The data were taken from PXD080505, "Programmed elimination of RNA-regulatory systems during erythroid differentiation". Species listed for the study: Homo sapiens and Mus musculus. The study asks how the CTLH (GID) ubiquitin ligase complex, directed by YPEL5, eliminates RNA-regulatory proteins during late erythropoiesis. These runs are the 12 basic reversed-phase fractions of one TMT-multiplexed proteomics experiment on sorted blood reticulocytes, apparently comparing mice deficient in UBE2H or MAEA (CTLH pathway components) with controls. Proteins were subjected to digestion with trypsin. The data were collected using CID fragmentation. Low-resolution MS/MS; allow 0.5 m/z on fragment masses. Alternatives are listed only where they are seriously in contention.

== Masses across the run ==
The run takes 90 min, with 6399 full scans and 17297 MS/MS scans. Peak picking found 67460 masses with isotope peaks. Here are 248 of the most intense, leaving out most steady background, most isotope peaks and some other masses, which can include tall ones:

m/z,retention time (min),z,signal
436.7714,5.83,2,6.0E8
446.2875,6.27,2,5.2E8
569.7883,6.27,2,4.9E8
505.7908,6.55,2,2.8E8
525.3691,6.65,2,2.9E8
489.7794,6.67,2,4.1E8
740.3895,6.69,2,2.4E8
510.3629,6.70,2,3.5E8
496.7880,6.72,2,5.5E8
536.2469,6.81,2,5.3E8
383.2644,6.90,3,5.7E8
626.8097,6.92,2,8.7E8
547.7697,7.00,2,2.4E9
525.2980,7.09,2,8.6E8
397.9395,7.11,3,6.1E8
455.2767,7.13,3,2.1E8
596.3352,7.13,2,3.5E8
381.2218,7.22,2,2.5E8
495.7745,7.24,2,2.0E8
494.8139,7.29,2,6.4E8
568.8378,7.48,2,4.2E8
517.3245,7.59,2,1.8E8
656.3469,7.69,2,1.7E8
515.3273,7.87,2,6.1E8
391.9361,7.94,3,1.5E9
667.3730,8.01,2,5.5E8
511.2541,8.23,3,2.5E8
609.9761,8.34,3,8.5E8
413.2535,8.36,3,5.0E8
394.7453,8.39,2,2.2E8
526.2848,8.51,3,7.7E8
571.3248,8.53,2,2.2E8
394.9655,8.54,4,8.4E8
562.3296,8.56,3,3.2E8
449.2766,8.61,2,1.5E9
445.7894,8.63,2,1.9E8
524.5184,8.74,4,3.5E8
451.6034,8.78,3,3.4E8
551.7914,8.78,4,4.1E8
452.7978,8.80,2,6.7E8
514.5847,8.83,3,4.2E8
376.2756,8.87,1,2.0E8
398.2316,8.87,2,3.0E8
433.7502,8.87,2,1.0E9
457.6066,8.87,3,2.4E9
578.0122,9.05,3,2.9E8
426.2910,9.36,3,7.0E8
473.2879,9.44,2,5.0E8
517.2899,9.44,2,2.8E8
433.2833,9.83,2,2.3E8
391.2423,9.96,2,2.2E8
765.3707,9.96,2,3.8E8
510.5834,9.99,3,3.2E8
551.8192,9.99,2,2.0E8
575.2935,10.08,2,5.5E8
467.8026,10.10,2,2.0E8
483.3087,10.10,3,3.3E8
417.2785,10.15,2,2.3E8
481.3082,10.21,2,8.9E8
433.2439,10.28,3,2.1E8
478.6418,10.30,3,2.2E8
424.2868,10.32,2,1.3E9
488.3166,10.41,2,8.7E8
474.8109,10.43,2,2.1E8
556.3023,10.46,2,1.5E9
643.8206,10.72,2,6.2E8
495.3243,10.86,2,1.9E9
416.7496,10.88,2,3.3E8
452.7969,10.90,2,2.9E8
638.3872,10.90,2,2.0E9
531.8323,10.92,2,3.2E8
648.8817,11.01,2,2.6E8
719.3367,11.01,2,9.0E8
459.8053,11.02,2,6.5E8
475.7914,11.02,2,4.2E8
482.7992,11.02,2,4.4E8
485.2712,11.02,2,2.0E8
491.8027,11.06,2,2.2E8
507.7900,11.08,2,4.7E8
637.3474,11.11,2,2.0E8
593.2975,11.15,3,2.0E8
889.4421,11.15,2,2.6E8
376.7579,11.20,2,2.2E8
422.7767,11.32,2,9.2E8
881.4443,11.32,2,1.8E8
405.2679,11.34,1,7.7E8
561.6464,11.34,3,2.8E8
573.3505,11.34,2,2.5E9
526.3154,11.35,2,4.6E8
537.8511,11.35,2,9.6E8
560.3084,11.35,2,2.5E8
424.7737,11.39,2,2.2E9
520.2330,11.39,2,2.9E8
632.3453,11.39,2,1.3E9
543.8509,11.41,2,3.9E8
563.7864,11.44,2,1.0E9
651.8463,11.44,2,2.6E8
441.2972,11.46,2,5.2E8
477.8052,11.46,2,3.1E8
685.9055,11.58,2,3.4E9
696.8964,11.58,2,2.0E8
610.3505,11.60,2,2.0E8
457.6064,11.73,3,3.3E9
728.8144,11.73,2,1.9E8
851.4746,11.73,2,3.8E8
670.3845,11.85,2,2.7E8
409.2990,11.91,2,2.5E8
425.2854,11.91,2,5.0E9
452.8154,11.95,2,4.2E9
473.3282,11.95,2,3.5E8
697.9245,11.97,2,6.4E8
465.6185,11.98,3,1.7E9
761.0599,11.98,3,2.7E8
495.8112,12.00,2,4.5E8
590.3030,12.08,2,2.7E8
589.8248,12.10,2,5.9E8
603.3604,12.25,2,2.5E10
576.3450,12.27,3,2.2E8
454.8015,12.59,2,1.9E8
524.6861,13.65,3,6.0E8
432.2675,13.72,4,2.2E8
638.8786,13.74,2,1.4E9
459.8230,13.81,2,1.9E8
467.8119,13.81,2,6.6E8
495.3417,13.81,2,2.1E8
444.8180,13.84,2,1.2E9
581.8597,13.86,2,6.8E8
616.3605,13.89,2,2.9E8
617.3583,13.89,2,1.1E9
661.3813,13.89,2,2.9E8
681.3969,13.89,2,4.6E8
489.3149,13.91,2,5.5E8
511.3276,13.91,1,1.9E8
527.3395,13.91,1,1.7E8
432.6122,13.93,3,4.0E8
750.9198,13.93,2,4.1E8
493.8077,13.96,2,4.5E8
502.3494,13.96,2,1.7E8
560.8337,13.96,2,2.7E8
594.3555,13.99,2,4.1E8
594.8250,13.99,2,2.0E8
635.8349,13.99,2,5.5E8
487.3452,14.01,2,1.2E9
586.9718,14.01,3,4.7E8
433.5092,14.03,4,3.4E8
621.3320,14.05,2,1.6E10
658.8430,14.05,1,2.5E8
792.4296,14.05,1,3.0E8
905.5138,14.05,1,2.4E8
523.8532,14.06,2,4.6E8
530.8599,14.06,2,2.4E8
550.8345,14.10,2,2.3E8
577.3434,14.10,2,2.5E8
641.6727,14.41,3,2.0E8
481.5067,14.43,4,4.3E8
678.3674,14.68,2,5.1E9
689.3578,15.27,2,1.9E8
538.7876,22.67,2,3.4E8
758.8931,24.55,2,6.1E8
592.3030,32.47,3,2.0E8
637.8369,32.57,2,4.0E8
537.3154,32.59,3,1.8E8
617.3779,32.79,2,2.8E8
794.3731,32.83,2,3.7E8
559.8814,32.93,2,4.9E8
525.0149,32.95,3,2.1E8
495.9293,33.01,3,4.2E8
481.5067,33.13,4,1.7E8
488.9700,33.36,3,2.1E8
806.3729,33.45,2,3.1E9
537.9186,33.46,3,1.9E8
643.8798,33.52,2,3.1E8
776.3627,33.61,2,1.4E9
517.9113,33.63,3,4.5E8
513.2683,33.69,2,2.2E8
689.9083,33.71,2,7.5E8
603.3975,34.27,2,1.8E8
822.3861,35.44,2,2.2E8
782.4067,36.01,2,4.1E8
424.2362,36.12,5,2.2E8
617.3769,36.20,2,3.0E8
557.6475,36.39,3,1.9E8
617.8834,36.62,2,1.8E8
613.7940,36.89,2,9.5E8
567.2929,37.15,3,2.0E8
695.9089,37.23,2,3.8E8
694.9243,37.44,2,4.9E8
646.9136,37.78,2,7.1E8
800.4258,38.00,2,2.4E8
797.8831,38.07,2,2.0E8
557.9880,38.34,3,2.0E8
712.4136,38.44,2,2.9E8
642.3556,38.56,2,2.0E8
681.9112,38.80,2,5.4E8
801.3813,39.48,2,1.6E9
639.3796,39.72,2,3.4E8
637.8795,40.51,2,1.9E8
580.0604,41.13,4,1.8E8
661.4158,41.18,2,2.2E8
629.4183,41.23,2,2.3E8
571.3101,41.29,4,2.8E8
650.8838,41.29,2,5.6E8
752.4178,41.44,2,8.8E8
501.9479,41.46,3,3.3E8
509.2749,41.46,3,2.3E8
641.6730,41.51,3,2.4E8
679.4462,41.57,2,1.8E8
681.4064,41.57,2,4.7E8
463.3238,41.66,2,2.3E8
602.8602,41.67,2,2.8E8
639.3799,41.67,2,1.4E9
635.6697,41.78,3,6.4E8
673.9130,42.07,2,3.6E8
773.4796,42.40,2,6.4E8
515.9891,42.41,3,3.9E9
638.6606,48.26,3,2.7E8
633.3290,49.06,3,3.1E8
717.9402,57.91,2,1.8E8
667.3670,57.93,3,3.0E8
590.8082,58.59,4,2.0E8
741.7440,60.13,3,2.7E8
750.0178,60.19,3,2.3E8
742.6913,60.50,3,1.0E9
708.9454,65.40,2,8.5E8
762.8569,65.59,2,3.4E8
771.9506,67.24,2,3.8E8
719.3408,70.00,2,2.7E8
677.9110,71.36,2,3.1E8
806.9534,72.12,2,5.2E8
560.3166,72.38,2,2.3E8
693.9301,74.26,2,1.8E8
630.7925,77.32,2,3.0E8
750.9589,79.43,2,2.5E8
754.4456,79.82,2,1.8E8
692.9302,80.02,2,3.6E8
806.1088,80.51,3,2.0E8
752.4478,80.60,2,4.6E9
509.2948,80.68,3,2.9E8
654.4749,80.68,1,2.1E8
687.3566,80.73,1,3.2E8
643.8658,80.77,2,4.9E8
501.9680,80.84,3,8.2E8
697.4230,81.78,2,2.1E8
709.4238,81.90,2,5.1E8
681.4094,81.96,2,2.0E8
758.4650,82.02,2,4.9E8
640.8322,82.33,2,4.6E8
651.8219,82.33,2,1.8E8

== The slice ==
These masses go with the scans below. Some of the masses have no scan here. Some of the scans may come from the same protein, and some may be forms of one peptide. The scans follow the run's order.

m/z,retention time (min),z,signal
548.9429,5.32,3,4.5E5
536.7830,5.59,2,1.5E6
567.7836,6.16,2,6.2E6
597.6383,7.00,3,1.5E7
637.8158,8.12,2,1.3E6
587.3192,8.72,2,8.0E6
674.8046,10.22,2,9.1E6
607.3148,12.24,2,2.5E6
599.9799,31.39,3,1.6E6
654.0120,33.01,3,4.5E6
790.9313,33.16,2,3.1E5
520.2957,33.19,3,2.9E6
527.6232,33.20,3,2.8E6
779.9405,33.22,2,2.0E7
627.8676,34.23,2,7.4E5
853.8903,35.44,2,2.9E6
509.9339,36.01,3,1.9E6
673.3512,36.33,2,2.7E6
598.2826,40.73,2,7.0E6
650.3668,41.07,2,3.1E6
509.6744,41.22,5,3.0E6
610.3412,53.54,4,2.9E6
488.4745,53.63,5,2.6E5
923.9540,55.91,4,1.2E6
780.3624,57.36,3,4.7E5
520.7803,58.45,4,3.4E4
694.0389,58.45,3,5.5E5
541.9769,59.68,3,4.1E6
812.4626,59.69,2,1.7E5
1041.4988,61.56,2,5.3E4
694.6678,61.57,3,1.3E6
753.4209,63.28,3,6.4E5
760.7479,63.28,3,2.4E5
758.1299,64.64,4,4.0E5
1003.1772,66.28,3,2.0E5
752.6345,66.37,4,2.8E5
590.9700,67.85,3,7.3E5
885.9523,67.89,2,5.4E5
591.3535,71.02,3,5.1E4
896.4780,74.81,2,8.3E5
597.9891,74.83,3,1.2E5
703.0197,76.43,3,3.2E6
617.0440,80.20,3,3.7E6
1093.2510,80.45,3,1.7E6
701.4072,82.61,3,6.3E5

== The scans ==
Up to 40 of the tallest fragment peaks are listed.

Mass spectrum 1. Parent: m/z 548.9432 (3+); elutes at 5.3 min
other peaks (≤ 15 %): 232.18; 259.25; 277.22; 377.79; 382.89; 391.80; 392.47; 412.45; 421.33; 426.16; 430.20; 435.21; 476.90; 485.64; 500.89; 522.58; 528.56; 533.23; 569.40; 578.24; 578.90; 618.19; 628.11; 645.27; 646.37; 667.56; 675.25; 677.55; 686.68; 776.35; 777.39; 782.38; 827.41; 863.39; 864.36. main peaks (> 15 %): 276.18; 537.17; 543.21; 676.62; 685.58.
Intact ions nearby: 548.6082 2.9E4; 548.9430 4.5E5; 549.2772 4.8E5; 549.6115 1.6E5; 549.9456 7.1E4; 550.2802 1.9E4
Annotation: y2 = 276.18, b5++ = 391.80, b6++ = 435.21, b7-H2O++ = 476.90, b7++ = 485.64, y9++ = 500.89, parent-H2O+++ = 543.21, b9-H2O++ = 569.40, b9++ = 578.24, b4 = 645.27, b4 iso1 = 646.37, y6 = 675.25, b11-H2O++ or b11-NH3++ = 676.62, b11++ = 685.58, y7 = 776.35, y7 iso1 = 777.39, y8 = 863.39, y8 iso1 = 864.36
ID: (tmt)-AENTHSTGQVDTR
Certainty: 99%

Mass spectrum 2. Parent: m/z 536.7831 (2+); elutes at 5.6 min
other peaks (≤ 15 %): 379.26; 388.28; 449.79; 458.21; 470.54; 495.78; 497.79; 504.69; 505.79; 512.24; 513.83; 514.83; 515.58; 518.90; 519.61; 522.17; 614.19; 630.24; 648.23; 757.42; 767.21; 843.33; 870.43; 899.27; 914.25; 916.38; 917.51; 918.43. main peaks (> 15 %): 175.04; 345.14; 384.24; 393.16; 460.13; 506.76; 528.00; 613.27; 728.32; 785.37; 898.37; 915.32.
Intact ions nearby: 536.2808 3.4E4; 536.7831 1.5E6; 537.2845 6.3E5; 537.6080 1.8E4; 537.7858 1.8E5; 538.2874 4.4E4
Annotation: y1 = 175.04, b1 = 345.14, b5++ = 393.16, b6++ = 449.79, b2 = 460.13, y4 = 512.24, parent-H2O++ = 528.00, y5 = 613.27, y5 iso1 = 614.19, b4-H2O = 630.24, b4 = 648.23, y6 = 728.32, b5-H2O = 767.21, b5 = 785.37, a6 = 870.43, b6 = 898.37, b6 iso1 = 899.27
ID: (tmt)-DDTSHIR
Certainty: 99%

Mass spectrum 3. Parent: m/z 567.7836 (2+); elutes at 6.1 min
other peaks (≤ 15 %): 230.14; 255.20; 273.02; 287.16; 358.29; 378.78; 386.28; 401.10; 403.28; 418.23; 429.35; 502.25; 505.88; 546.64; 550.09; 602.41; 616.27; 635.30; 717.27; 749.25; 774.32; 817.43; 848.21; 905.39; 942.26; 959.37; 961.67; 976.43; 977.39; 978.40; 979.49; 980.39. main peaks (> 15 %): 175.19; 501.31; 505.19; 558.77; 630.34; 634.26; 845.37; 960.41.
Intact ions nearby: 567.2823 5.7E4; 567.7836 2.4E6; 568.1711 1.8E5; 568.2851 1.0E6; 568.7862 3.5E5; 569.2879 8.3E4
Annotation: y1 = 175.19, y2-NH3 = 273.02, b1 = 287.16, a2 = 358.29, b2 = 386.28, y4-NH3 = 401.10, y4 = 418.23, b3 = 501.31, b3 iso1 = 502.25, y5 = 505.19, parent-H2O++ = 558.77, y6-H2O = 616.27, b4 = 630.34, y6 = 634.26, y6 iso1 = 635.30, b5 = 717.27, y7 = 749.25, b6 = 774.32, a7 = 817.43, b7 = 845.37, y8 = 848.21, b8 = 960.41
ID: (tmt)-GVDESGADR
Certainty: 99%

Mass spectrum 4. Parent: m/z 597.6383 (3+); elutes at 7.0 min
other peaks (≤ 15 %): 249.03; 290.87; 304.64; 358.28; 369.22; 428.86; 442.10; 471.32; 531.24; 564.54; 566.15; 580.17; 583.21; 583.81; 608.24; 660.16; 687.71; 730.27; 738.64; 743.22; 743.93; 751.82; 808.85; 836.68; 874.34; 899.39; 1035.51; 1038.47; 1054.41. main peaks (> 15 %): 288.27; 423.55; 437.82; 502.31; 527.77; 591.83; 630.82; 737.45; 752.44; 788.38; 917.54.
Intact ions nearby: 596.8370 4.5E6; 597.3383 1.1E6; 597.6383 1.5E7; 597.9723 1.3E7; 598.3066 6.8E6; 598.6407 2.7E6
Annotation: y2 = 288.27, b3++ = 304.64, b1 = 358.28, b4++ = 369.22, b5++ = 437.82, b2 = 471.32, b6++ = 502.31, y8++ = 527.77, y4 = 531.24, y9-H2O++ = 583.21, parent-H2O+++ = 591.83, b8++ = 630.82, b9++ = 687.71, b4 = 737.45, b4 iso1 = 738.64, b10++ = 752.44, y6 = 788.38, b11++ = 808.85, y7-H2O = 899.39, y7 = 917.54, y8 = 1054.41
ID: (tmt)-QIHEHEQENELR
Certainty: 99%

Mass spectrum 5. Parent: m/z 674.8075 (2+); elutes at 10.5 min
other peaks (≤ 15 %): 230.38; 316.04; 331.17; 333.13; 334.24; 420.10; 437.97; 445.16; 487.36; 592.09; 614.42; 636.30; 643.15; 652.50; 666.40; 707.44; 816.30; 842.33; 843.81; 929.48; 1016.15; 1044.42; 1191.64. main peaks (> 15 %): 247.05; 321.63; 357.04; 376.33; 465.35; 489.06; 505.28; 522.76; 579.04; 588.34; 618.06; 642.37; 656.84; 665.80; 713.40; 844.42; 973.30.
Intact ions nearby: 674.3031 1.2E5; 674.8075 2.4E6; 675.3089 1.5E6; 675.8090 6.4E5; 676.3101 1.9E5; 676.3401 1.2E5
Annotation: y1 = 376.33, b3 = 420.10, y6++ = 465.35, y2-H2O or b8++ = 487.36, b4-H2O = 489.06, y2 = 505.28, y7++ = 522.76, y8++ = 588.34, b5 = 636.30, y3 = 642.37, parent-H2O++ = 665.80, y4 = 713.40, a7 = 816.30, y5 = 842.33, b7 = 844.42, y6 = 929.48, b8 = 973.30, y7 = 1044.42
ID: (ac)-MMDSEAHEK(tmt)
Certainty: 99%

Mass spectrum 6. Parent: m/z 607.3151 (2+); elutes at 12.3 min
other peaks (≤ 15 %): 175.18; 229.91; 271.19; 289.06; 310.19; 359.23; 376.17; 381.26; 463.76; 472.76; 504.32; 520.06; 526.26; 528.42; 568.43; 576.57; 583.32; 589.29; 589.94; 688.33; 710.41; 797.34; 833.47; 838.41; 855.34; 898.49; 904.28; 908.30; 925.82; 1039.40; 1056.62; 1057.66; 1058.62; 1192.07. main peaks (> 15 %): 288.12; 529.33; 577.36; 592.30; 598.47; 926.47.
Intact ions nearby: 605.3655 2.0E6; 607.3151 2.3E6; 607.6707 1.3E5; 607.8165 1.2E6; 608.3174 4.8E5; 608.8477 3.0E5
Annotation: y1 = 175.18, y2-NH3 = 271.19, y2 = 288.12, b1 = 381.26, y4 = 504.32, parent-H2O++ = 598.47, b4 = 710.41, b5 = 797.34, y7 = 833.47, a6 = 898.49, b6 = 926.47, b7 = 1039.40
ID: (tmt)-ESIESEIR, carrying a sodium ion in place of a proton (+21.982 Da) at an undetermined site
Certainty: 90%

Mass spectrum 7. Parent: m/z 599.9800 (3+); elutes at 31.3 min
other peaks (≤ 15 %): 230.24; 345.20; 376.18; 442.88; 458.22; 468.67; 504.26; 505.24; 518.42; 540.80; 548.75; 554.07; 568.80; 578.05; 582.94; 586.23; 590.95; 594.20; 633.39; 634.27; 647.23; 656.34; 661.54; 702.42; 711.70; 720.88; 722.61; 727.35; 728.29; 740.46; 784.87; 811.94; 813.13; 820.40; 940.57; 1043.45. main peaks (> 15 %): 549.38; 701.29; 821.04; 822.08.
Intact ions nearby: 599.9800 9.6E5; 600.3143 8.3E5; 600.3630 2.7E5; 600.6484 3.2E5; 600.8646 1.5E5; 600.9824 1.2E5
Annotation: b1 = 345.20, y1 = 376.18, b2 = 458.22, y2 = 505.24, y7++ = 549.38, parent-H2O+++ = 594.20, b9++ = 647.23, y3 = 656.34, b4 = 701.29, b4 iso1 = 702.42, b10++ = 711.70, y10++ = 727.35
ID: (tmt)-DIQDVNVEEEK(tmt) with a sodium ion in place of a proton (+21.982 Da); the site is not settled
Certainty: 90%

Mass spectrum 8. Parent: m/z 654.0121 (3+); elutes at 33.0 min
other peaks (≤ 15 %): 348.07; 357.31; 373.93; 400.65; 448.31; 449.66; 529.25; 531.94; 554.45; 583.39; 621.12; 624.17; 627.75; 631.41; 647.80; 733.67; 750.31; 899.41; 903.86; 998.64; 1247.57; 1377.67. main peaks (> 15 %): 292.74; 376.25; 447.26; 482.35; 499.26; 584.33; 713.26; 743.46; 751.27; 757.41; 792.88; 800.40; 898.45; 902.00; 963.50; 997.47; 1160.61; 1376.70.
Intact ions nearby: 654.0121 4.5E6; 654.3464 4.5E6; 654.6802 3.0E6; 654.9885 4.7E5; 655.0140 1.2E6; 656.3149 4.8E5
Annotation: y3++ = 292.74, y4++ = 357.31, y1 = 376.25, y5++ = 400.65, y2 = 447.26, y2 iso1 = 448.31, b6++ = 449.66, y6++ = 482.35, b7++ = 499.26, y7++ = 531.94, y3 = 584.33, b9++ = 624.17, y4 = 713.26, y11++ = 733.67, b5 = 751.27, b11++ = 757.41, b12++ = 792.88, y5 = 800.40, b6 = 898.45, b6 iso1 = 899.41, y6 = 963.50, b7 = 997.47, b7 iso1 = 998.64, b8 = 1160.61, b9 = 1247.57, b10 = 1376.70, b10 iso1 = 1377.67
ID: (tmt)-TYGAEFVYSEHAK(tmt)
Certainty: 99%

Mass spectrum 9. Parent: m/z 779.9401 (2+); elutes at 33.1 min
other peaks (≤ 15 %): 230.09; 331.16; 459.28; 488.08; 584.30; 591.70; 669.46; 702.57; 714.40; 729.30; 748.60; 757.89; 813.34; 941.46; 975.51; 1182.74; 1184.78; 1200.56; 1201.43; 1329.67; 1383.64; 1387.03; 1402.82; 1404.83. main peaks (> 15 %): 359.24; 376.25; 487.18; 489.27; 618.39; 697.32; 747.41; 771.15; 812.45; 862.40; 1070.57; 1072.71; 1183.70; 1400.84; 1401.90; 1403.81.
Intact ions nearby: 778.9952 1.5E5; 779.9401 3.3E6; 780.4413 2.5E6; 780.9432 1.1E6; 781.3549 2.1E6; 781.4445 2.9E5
Annotation: a1 = 331.16, b1 = 359.24, y1 = 376.25, a2 = 459.28, b2 = 487.18, b2 iso1 = 488.08, y2 = 489.27, b3 = 584.30, y3 = 618.39, a4 = 669.46, b4 = 697.32, y4-H2O = 729.30, y4 = 747.41, y4 iso1 = 748.60, parent-H2O++ = 771.15, b5 = 812.45, b5 iso1 = 813.34, y5 = 862.40, b6 = 941.46, y6 = 975.51, b7 = 1070.57, y7 = 1072.71, y8-H2O = 1182.74, b8 or y8-NH3 = 1183.70, y8 = 1200.56, y8 iso1 = 1201.43
ID: (tmt)-EQPLDEELK(tmt)
Certainty: 99%

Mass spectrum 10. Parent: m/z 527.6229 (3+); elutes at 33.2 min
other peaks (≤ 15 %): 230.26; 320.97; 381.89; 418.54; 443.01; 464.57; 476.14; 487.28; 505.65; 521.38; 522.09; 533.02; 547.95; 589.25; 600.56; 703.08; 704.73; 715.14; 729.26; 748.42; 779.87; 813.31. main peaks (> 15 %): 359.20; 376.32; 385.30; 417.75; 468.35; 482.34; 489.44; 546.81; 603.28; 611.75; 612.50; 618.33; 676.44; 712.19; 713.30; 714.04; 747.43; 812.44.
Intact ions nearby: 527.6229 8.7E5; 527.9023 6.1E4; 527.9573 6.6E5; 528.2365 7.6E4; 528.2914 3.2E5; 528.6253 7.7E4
Compared with scan 9, the neutral mass is about 21.98 Da heavier. Recurring here: that scan's b1, b2, b5, y1 and y2.
Annotation: b1 = 359.20, y1 = 376.32, y4++ = 385.30, y5++ = 443.01, b2 = 487.28, y2 = 489.44, b7++ = 546.81, b8++ = 603.28, y8++ = 611.75, b5 = 812.44, b5 iso1 = 813.31
ID: (tmt)-EQPLDEELK(tmt) + a sodium ion in place of a proton (+21.982 Da) (site open)
Certainty: 90%

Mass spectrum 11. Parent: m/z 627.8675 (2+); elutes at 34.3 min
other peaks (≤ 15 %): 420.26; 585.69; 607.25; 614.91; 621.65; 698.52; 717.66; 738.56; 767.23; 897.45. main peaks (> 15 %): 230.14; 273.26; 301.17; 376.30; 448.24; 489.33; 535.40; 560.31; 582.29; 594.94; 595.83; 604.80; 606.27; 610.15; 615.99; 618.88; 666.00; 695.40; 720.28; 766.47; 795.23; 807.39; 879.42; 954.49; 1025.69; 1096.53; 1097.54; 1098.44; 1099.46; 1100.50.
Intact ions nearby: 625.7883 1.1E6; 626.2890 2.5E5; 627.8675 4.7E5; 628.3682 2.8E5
Annotation: a1 = 273.26, b1 = 301.17, y1 = 376.30, a2 = 420.26, b2 = 448.24, y2 = 489.33, b3 = 535.40, y3 = 560.31, parent-H2O++ = 618.88, b4 = 695.40, y4 = 720.28, b5 = 766.47, y5 = 807.39, b6 = 879.42, y6 = 954.49
ID: (tmt)-AFSC(cam)ALK(tmt)
Certainty: 99%

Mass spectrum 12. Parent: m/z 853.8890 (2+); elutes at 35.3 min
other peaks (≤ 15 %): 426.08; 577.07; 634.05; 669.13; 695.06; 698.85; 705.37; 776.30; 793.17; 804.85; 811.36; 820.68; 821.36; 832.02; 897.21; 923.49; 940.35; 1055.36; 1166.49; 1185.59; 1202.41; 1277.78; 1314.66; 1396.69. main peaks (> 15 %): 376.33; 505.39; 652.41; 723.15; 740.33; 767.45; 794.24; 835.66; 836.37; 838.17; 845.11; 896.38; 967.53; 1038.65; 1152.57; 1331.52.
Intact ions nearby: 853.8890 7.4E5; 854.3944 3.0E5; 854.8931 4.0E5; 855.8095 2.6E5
Annotation: y1 = 376.33, b3 = 426.08, y2 = 505.39, y8++ = 577.07, y3 = 652.41, b5 = 669.13, y10++ = 698.85, b6 = 740.33, y4 = 767.45, b7-NH3 = 794.24, b7 = 811.36, parent-H2O++ = 845.11, y5 = 896.38, y5 iso1 = 897.21, b8 = 940.35, y6 = 967.53, y7 = 1038.65, b9 = 1055.36, y8 = 1152.57, b10-NH3 = 1185.59, b10 = 1202.41, b11 = 1331.52, y10 = 1396.69
ID: YFDENAAEDFEK(tmt)
Certainty: 99%

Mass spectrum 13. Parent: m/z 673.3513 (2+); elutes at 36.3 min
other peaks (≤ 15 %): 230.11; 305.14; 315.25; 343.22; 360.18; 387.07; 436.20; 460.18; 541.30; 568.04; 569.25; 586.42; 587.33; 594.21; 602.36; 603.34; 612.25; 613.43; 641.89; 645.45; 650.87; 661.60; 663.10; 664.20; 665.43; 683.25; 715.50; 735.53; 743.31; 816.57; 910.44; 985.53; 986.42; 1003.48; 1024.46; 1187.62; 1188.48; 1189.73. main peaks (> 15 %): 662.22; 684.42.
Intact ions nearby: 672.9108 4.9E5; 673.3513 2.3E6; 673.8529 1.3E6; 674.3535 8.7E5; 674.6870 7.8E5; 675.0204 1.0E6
Annotation: -
ID: no confident match

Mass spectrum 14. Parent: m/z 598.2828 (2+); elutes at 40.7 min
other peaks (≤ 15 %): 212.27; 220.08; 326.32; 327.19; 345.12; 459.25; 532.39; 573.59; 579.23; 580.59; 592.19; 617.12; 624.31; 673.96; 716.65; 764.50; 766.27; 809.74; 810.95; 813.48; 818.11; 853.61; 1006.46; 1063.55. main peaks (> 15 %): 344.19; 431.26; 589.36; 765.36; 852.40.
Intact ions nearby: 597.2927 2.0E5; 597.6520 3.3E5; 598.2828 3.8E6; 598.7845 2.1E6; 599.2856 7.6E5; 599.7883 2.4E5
Annotation: y4-NH3 = 327.19, y4 = 344.19, y5 = 431.26, b3 = 579.23, parent-H2O++ = 589.36, b4 = 765.36, b4 iso1 = 766.27, b5 = 852.40, b7 = 1006.46, b8 = 1063.55
ID: (tmt)-DFSWSPGGN
Certainty: 99%

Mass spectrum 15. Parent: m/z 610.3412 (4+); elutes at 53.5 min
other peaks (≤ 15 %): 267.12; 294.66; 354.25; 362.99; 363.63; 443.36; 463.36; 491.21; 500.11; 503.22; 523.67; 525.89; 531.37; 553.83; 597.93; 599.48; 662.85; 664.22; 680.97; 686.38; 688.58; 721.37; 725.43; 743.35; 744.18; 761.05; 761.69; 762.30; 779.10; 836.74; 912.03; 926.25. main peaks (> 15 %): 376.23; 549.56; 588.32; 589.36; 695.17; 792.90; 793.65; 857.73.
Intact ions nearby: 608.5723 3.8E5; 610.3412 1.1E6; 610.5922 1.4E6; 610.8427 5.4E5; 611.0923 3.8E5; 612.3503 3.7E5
Annotation: y3++ = 294.66, y1 = 376.23, b5++ = 443.36, y2 = 491.21, y7++ = 525.89, b7++ = 549.56, y3 = 588.32, y3 iso1 = 589.36, b9++ = 695.17, y4 = 725.43, b10++ = 743.35, b11++ = 792.90, b12++ = 857.73, b13++ = 926.25
ID: (tmt)-RELQELVQYPVEHPDK(tmt)
Certainty: 99%

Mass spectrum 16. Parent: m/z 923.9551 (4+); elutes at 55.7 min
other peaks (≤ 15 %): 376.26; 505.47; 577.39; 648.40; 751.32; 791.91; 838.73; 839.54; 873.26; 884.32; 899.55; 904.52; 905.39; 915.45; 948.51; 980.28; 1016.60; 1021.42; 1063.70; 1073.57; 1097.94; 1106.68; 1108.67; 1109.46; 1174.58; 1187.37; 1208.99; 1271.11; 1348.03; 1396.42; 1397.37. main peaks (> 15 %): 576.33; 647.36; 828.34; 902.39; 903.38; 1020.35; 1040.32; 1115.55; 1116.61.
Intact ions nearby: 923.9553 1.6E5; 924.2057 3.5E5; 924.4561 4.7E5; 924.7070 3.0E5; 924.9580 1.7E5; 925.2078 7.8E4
Annotation: y1 = 376.26, y2 = 505.47, y3 = 576.33, y3 iso1 = 577.39, y4 = 647.36, y4 iso1 = 648.40, y13++ = 751.32, y15++ = 828.34, b6 = 902.39, b6 iso1 = 903.38, y7 = 948.51, b18++ = 1020.35, y24++ = 1271.11, y26++ = 1348.03, y27++ = 1396.42
ID: (tmt)-ETNEAQPPGPAPSDDAPLPGPGPSDVSDVAAEK(tmt) + a sodium ion in place of a proton (+21.982 Da) (site open)
Certainty: 40%

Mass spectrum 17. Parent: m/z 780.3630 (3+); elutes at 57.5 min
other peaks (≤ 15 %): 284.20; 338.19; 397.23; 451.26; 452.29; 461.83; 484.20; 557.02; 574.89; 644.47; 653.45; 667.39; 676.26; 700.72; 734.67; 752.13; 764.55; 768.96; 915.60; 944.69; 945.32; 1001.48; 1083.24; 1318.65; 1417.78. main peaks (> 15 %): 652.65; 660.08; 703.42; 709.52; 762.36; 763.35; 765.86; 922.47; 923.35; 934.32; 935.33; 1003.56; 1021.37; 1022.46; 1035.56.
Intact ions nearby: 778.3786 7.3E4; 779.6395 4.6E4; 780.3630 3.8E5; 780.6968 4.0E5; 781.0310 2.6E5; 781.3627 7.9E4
Annotation: y2 = 338.19, y3 = 451.26, y7++ = 461.83, b10++ = 652.65, y11++ = 660.08, b4 = 676.26, y12++ = 703.42, b11++ = 709.52, y6 = 762.36, y6 iso1 = 763.35, y7 = 922.47, y7 iso1 = 923.35, b6 = 934.32, b6 iso1 = 935.33, b15++ = 944.69, b16++ = 1001.48, b7 = 1021.37, b7 iso1 = 1022.46, y8 = 1035.56, b17++ = 1083.24, y11 = 1318.65, b11 = 1417.78
ID: (tmt)-MAEDEESPGELC(cam)PDVLYR
Certainty: 90%

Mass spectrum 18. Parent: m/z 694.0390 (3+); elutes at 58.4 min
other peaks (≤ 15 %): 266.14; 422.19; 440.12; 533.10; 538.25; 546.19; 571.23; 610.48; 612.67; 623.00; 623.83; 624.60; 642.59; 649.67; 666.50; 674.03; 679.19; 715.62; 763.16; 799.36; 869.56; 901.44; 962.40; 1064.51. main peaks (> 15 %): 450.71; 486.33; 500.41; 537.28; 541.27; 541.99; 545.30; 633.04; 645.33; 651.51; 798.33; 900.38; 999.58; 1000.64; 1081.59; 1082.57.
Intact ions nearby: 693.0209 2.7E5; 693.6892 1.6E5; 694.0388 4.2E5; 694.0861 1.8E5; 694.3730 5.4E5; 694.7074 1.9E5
Annotation: b6++ = 450.71, b7++ = 500.41, y5 = 537.28, y5 iso1 = 538.25, y10++ = 541.27, y12-H2O++ = 610.48, b10-H2O++ = 633.04, y6 = 651.51, b11++ = 715.62, y7 = 798.33, y7 iso1 = 799.36, b6 = 900.38, b6 iso1 = 901.44, b7 = 999.58, b7 iso1 = 1000.64, y10-NH3 = 1064.51, y10 = 1081.59, y10 iso1 = 1082.57
ID: (tmt)-LNEQEGVPSVFNPPPAR
Certainty: 90%

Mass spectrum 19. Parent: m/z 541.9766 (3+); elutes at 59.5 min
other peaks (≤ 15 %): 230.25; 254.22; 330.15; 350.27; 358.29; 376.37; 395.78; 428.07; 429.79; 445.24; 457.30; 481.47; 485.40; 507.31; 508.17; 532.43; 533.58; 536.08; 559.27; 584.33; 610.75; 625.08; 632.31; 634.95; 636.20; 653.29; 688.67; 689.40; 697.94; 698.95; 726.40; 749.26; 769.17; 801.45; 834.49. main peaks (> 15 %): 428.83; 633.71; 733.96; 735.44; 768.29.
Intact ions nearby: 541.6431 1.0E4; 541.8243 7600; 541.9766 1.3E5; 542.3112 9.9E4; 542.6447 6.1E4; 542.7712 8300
Annotation: y1 = 376.37, b5++ = 395.78, b6++ = 445.24, b2 = 457.30, y2 = 507.31, y2 iso1 = 508.17, b8++ = 559.27, y8++ = 584.33, y9++ = 633.71, b4 = 653.29, y4 = 735.44, y5 = 834.49
ID: (tmt)-QVPVDVVEMK(tmt) with a sodium ion in place of a proton (+21.982 Da) (unlocalised)
Certainty: 90%

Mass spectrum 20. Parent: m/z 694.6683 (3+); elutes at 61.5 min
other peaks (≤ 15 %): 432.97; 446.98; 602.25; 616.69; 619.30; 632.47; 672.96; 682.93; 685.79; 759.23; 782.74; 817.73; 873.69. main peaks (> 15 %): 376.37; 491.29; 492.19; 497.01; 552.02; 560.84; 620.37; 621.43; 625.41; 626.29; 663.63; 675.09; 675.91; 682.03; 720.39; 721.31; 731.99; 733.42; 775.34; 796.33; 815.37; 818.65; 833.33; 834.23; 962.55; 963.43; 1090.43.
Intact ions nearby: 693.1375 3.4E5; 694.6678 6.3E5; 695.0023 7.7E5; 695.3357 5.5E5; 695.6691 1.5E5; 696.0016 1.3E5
Annotation: y1 = 376.37, y5++ = 432.97, y2 = 491.29, y2 iso1 = 492.19, y6++ = 497.01, y7-H2O++ = 552.02, y7++ = 560.84, y3 = 620.37, y3 iso1 = 621.43, y8++ = 625.41, b11++ = 675.09, y9++ = 682.03, b6 = 720.39, b12++ = 731.99, y4 = 733.42, y10++ = 775.34, b13++ = 796.33, b7-H2O = 815.37, y11++ = 818.65, b7 = 833.33, b8 = 962.55, b9 = 1090.43
ID: TSEESWIEQQMLEDK(tmt)
Certainty: 99%

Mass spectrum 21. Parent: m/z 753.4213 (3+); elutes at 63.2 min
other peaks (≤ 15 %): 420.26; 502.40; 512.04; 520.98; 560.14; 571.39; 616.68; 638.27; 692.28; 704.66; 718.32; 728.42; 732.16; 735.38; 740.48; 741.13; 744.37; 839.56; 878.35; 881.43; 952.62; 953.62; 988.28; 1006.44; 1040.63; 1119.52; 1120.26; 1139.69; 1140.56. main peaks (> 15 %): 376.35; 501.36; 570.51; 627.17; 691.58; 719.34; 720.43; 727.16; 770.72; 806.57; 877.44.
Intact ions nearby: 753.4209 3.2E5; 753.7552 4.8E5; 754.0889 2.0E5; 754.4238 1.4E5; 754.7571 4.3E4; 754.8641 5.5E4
Annotation: y1 = 376.35, b3 = 501.36, b3 iso1 = 502.40, b8-H2O++ = 512.04, b8++ = 520.98, b9++ = 570.51, b10++ = 627.17, b11++ = 691.58, y4 = 719.34, y4 iso1 = 720.43, b12++ = 727.16, b13++ = 770.72, y5 = 806.57, b6 = 839.56, y6 = 877.44, y6 iso1 = 878.35, y7 = 1006.44, b8 = 1040.63, y8 = 1119.52, b9 = 1139.69
ID: (tmt)-ATVPLQSNVIEASPDMK(tmt)
Certainty: 95%

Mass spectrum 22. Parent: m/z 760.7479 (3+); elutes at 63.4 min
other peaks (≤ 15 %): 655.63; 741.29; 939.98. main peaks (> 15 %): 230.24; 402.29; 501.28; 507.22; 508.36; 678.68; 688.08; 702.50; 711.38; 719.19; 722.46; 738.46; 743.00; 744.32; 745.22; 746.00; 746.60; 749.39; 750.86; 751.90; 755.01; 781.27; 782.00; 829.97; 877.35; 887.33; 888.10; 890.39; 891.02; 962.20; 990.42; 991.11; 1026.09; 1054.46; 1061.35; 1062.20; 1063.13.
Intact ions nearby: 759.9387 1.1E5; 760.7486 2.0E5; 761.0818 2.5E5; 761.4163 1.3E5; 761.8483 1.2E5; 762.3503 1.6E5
Annotation: b2 = 402.29, b3 = 501.28, y2 = 507.22, y2 iso1 = 508.36, b11++ = 702.50, b5 = 711.38, y4 = 719.19, parent-H2O+++ = 755.01, b13++ = 781.27, b14++ = 829.97, y6 = 877.35, b15++ = 887.33, y14++ = 890.39, y15++ = 939.98, y16++ = 990.42
ID: (tmt)-ATVPLQSNVIEASPDMK(tmt) plus a sodium ion in place of a proton (+21.982 Da), site not determined
Certainty: 40%

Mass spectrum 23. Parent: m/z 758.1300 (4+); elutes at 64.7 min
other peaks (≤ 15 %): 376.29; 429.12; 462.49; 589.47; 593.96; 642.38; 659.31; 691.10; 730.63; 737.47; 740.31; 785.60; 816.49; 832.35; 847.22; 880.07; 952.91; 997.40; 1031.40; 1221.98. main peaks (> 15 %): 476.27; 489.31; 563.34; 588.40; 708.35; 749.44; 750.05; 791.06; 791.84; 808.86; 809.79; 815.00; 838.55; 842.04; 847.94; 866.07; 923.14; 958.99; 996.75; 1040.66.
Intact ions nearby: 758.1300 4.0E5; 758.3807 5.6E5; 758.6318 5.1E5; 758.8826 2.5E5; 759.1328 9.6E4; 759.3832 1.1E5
Annotation: y1 = 376.29, b7++ = 476.27, y2 = 489.31, y8++ = 563.34, y3 = 588.40, y3 iso1 = 589.47, y4-NH3 = 642.38, y4 = 659.31, b5-NH3 = 740.31, y12++ = 816.49, y13++ = 866.07, y14++ = 923.14, b15++ = 952.91, y15++ or b16++ = 996.75, b20++ = 1221.98
ID: (tmt)-SIVNNGHSFNVEFDDSQDNAVLK(tmt) and a sodium ion in place of a proton (+21.982 Da), position not fixed by the fragments
Certainty: 40%

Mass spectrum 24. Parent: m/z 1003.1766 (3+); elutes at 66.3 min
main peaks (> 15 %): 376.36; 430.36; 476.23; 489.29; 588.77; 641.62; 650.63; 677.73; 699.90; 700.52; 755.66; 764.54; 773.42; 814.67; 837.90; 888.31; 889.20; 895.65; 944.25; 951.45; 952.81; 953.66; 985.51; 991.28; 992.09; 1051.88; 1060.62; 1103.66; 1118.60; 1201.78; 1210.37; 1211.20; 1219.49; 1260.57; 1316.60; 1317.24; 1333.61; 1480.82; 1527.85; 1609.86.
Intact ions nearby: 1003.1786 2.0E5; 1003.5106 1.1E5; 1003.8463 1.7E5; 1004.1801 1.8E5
Annotation: y1 = 376.36, b2 = 430.36, b7++ = 476.23, y2 = 489.29, b10++ = 650.63, b11++ = 699.90, b12++ = 764.54, y5 = 773.42, b13++ = 837.90, y6 = 888.31, b14++ = 895.65, b15-H2O++ or b15-NH3++ = 944.25, b7 = 951.45, b15++ = 952.81, y15++ = 985.51, b17-NH3++ or b17-H2O++ = 1051.88, b17++ = 1060.62, y8 = 1103.66, b20++ = 1210.37, b21++ = 1260.57, b22++ = 1316.60, y10 = 1333.61, y11 = 1480.82, b12 = 1527.85, y12 = 1609.86
ID: (tmt)-SIVNNGHSFNVEFDDSQDNAVLK(tmt)
Certainty: 99%

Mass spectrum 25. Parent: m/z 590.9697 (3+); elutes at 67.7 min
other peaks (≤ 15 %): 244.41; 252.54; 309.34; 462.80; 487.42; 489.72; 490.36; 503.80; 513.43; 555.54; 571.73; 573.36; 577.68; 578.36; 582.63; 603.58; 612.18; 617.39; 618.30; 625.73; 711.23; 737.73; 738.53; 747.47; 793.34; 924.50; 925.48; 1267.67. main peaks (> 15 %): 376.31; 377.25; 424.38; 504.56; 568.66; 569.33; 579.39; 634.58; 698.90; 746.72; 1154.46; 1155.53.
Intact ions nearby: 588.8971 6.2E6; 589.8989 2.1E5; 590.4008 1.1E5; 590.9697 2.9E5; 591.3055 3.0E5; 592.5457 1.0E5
Annotation: y3++ = 309.34, y1 = 376.31, y1 iso1 = 377.25, y5++ = 424.38, b8++ = 462.80, y2-NH3 = 487.42, y6++ = 489.72, y2 = 504.56, b9++ = 513.43, b10-H2O++ = 568.66, b10++ = 577.68, y3 = 617.39, b11++ = 634.58, y4 or y11++ = 746.72, b7 = 793.34, b8 = 924.50, b8 iso1 = 925.48, b10 = 1154.46, b10 iso1 = 1155.53, b11 = 1267.67
ID: FMATNDLMTELQK(tmt)
Certainty: 99%

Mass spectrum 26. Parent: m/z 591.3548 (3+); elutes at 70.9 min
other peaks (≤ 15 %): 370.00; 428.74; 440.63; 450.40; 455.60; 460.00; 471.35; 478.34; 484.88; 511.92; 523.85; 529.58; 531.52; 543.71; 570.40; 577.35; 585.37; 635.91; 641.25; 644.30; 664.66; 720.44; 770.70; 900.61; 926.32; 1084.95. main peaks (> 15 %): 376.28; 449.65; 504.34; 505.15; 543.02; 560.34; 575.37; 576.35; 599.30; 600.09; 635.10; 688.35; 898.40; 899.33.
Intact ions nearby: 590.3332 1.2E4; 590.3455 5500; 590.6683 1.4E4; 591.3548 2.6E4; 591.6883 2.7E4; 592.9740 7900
Annotation: y1 = 376.28, y5-H2O++ = 428.74, b6-H2O++ = 440.63, b6++ = 449.65, y2 = 504.34, y2 iso1 = 505.15, b7++ = 543.02, b3 = 570.40, y3 = 575.37, y3 iso1 = 576.35, parent-H2O+++ = 585.37, b8++ = 599.30, b9++ = 635.10, b4 = 641.25, y4 = 688.35, b6 = 898.40
ID: (tmt)-IVQAQEWLAQK(tmt)
Certainty: 99%

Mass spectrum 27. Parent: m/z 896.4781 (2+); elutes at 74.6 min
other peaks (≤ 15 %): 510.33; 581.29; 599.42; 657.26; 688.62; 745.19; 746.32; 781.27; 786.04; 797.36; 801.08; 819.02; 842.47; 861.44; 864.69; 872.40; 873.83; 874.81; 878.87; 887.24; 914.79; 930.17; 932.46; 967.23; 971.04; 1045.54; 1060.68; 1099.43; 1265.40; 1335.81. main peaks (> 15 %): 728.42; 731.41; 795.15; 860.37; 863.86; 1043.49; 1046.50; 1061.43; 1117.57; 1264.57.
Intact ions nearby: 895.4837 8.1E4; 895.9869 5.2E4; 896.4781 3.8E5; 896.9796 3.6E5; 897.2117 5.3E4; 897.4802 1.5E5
Annotation: b5-H2O = 510.33, b6-H2O = 657.26, b7-H2O = 728.42, y5 = 731.41, b7 = 746.32, y6-H2O = 842.47, y6 = 860.37, y6 iso1 = 861.44, b8 = 932.46, b9-H2O = 1043.49, y7 = 1046.50, b9 = 1061.43, y8 = 1117.57, y9 = 1264.57, y9 iso1 = 1265.40, y10 = 1335.81
ID: ETIIAFAWEPNGSK(tmt)
Certainty: 99%

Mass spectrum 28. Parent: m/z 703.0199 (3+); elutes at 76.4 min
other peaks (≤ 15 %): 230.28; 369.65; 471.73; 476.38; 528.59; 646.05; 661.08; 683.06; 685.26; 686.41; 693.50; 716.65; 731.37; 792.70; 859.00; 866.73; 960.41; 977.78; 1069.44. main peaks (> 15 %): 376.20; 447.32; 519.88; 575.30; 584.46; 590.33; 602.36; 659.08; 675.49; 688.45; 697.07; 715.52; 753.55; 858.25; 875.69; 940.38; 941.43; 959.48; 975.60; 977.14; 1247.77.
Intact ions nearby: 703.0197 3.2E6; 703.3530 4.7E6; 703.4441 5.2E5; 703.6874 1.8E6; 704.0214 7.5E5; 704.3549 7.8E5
Annotation: b4++ = 369.65, y1 = 376.20, y6++ = 519.88, y7-H2O++ = 575.30, y7++ = 584.46, y3 = 602.36, y9++ = 685.26, y4 = 715.52, y4 iso1 = 716.65, b10++ = 753.55, y11++ or b11-H2O++ = 792.70, y12++ = 858.25, b12++ = 866.73, b6 = 940.38, b6 iso1 = 941.43, b7 = 1069.44
ID: (tmt)-YMTISDEWDIPEK(tmt), carrying a sodium ion in place of a proton (+21.982 Da) at an undetermined site
Certainty: 90%

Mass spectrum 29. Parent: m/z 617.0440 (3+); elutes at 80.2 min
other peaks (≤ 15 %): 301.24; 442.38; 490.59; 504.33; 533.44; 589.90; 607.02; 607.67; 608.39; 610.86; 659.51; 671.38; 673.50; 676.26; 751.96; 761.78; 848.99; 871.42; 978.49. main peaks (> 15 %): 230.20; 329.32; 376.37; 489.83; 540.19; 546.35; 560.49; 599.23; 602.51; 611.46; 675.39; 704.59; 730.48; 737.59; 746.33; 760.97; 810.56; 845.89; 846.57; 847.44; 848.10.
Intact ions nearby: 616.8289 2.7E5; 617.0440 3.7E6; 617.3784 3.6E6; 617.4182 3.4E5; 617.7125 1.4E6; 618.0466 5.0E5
Annotation: a1 = 301.24, b1 = 329.32, y1 = 376.37, b2 = 442.38, y6++ = 489.83, y2 = 504.33, y7++ = 533.44, b9++ = 560.49, y8++ = 589.90, parent-H2O+++ = 611.46, b5 = 671.38, b11++ = 673.50, y11++ = 704.59, y4 = 730.48, b12++ = 737.59, y12-H2O++ = 751.96, y12++ = 760.97, b7 = 871.42, y6 = 978.49
ID: (tmt)-VLGATLSPELIQK(tmt) + a sodium ion in place of a proton (+21.982 Da) (site open)
Certainty: 90%

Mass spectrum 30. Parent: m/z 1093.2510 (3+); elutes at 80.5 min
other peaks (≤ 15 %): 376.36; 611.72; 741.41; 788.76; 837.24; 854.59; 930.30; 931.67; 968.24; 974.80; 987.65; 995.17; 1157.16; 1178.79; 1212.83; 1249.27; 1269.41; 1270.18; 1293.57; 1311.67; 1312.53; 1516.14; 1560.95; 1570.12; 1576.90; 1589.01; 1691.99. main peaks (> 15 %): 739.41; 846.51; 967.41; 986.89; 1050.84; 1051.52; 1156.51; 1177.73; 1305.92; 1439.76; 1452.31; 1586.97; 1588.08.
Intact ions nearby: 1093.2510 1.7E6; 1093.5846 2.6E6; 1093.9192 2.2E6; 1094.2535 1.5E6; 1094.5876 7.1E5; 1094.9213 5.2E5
Annotation: y1 = 376.36, b5 = 739.41, y4 = 741.41, b13++ = 788.76, b14++ = 846.51, y5 = 854.59, b16++ = 930.30, b7 or y6 = 967.41, b17++ = 986.89, b18++ = 1050.84, y19++ or b20++ = 1156.51, y8 = 1177.73, y8 iso1 = 1178.79, b21++ = 1212.83, b22++ = 1269.41, y21++ = 1270.18, b11-H2O = 1293.57, y9 = 1305.92, b11 = 1311.67, b11 iso1 = 1312.53, b12 = 1439.76, b13 = 1576.90, y12 = 1586.97, b14 = 1691.99
ID: (tmt)-Q(-nh3)SPVDIDTATAQHDPALQPLLISYDK(tmt)
Certainty: 70%

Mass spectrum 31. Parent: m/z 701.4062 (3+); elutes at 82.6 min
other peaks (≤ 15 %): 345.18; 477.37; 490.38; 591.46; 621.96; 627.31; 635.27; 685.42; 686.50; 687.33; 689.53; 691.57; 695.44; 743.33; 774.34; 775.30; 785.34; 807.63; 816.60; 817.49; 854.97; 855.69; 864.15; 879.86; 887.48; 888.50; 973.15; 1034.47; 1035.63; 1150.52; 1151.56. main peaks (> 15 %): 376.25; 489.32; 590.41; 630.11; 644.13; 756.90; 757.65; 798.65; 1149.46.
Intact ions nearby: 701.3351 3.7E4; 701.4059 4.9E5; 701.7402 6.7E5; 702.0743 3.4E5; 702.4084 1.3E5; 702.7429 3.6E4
Annotation: -
ID: none found

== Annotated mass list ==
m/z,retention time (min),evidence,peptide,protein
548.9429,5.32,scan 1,(tmt)-AENTHSTGQVDTR,Ankhd1
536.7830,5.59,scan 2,(tmt)-DDTSHIR,Usp15
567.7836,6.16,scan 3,(tmt)-GVDESGADR,Hspa14
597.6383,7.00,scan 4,(tmt)-QIHEHEQENELR,Taok3
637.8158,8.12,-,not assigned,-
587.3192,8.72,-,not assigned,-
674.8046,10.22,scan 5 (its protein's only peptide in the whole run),(ac)-MMDSEAHEK(tmt),Slc25a51 (rests on one peptide)
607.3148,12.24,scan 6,(tmt)-ESIESEIR with a sodium ion in place of a proton (+21.982 Da) (unlocalised),Vcp
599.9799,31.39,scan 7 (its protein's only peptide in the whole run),"(tmt)-DIQDVNVEEEK(tmt) plus a sodium ion in place of a proton (+21.982 Da), site not determined",Cybc1 (rests on one peptide)
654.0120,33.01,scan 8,(tmt)-TYGAEFVYSEHAK(tmt),Dnajc13
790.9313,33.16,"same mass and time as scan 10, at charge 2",(tmt)-EQPLDEELK(tmt) with a sodium ion in place of a proton (+21.982 Da); the site is not settled,Atp1a1
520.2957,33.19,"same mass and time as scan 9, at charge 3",(tmt)-EQPLDEELK(tmt),Atp1a1
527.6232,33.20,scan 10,"(tmt)-EQPLDEELK(tmt) plus a sodium ion in place of a proton (+21.982 Da), site not determined",Atp1a1
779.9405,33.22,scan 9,(tmt)-EQPLDEELK(tmt),Atp1a1
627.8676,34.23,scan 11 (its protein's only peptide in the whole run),(tmt)-AFSC(cam)ALK(tmt),Wdhd1 (rests on one peptide)
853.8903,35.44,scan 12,YFDENAAEDFEK(tmt),Usp15
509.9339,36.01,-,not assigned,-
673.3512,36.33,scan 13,not assigned,-
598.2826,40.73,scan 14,(tmt)-DFSWSPGGN,Eif3b
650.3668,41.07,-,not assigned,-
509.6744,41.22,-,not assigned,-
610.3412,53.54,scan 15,(tmt)-RELQELVQYPVEHPDK(tmt),Vcp
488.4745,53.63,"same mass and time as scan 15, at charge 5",(tmt)-RELQELVQYPVEHPDK(tmt),Vcp
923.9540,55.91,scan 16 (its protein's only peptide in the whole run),(tmt)-ETNEAQPPGPAPSDDAPLPGPGPSDVSDVAAEK(tmt) with a sodium ion in place of a proton (+21.982 Da); the site is not settled (only a guess),"Slc16a10, if the peptide is right (rests on one peptide)"
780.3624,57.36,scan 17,(tmt)-MAEDEESPGELC(cam)PDVLYR,Msto1
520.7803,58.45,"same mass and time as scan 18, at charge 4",(tmt)-LNEQEGVPSVFNPPPAR,Faf2
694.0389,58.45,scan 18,(tmt)-LNEQEGVPSVFNPPPAR,Faf2
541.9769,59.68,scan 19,"(tmt)-QVPVDVVEMK(tmt) plus a sodium ion in place of a proton (+21.982 Da), site not determined",Eif3b
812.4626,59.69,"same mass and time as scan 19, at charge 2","(tmt)-QVPVDVVEMK(tmt) and a sodium ion in place of a proton (+21.982 Da), position not fixed by the fragments",Eif3b
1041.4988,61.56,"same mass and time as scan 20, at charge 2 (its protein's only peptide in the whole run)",TSEESWIEQQMLEDK(tmt),Otud5 (rests on one peptide)
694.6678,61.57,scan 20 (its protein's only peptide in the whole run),TSEESWIEQQMLEDK(tmt),Otud5 (rests on one peptide)
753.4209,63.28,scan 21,(tmt)-ATVPLQSNVIEASPDMK(tmt),Dnajc13
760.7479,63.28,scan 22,(tmt)-ATVPLQSNVIEASPDMK(tmt) + a sodium ion in place of a proton (+21.982 Da) (site open) (only a guess),"Dnajc13, if the peptide is right"
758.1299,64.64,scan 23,"(tmt)-SIVNNGHSFNVEFDDSQDNAVLK(tmt) and a sodium ion in place of a proton (+21.982 Da), position not fixed by the fragments (only a guess)","Ca2, if the peptide is right"
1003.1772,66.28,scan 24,(tmt)-SIVNNGHSFNVEFDDSQDNAVLK(tmt),Ca2
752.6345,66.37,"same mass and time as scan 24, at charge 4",(tmt)-SIVNNGHSFNVEFDDSQDNAVLK(tmt),Ca2
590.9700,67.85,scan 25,FMATNDLMTELQK(tmt),Cand1
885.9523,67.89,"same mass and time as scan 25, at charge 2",FMATNDLMTELQK(tmt),Cand1
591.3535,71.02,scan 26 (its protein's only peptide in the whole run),(tmt)-IVQAQEWLAQK(tmt),Lztr1 (rests on one peptide)
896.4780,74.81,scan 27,ETIIAFAWEPNGSK(tmt),Eif3b
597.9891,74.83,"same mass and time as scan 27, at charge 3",ETIIAFAWEPNGSK(tmt),Eif3b
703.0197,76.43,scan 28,"(tmt)-YMTISDEWDIPEK(tmt), carrying a sodium ion in place of a proton (+21.982 Da) at an undetermined site",Eif3b
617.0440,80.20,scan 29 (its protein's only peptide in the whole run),"(tmt)-VLGATLSPELIQK(tmt) and a sodium ion in place of a proton (+21.982 Da), position not fixed by the fragments",Npepps (rests on one peptide)
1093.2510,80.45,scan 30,(tmt)-Q(-nh3)SPVDIDTATAQHDPALQPLLISYDK(tmt) (uncertain),"Ca2, if the peptide is right"
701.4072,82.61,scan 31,not assigned,-

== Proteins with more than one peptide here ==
- Scans 2 and 12: 2 peptides of Ubiquitin carboxyl-terminal hydrolase 15 (Usp15, Q8R5H1). These scans cover residues 729-735 and 761-772 of its 981 residues.
- Scans 6 and 15: 2 peptides of Transitional endoplasmic reticulum ATPase (Vcp, Q01853). These scans cover residues 487-502 and 701-708 of its 806 residues.
- Scans 8 and 21: 2 peptides of DnaJ heat shock protein family (Hsp40) member C13 (Dnajc13, D4AFX7). These scans cover residues 958-974 and 1677-1689 of its 2248 residues. Scan 22 may belong here too.
- Scans 14, 19, 27 and 28: 4 peptides of Eukaryotic translation initiation factor 3 subunit B (Eif3b, Q8JZQ9). These scans cover residues 261-273, 458-466 and 542-565 of its 803 residues.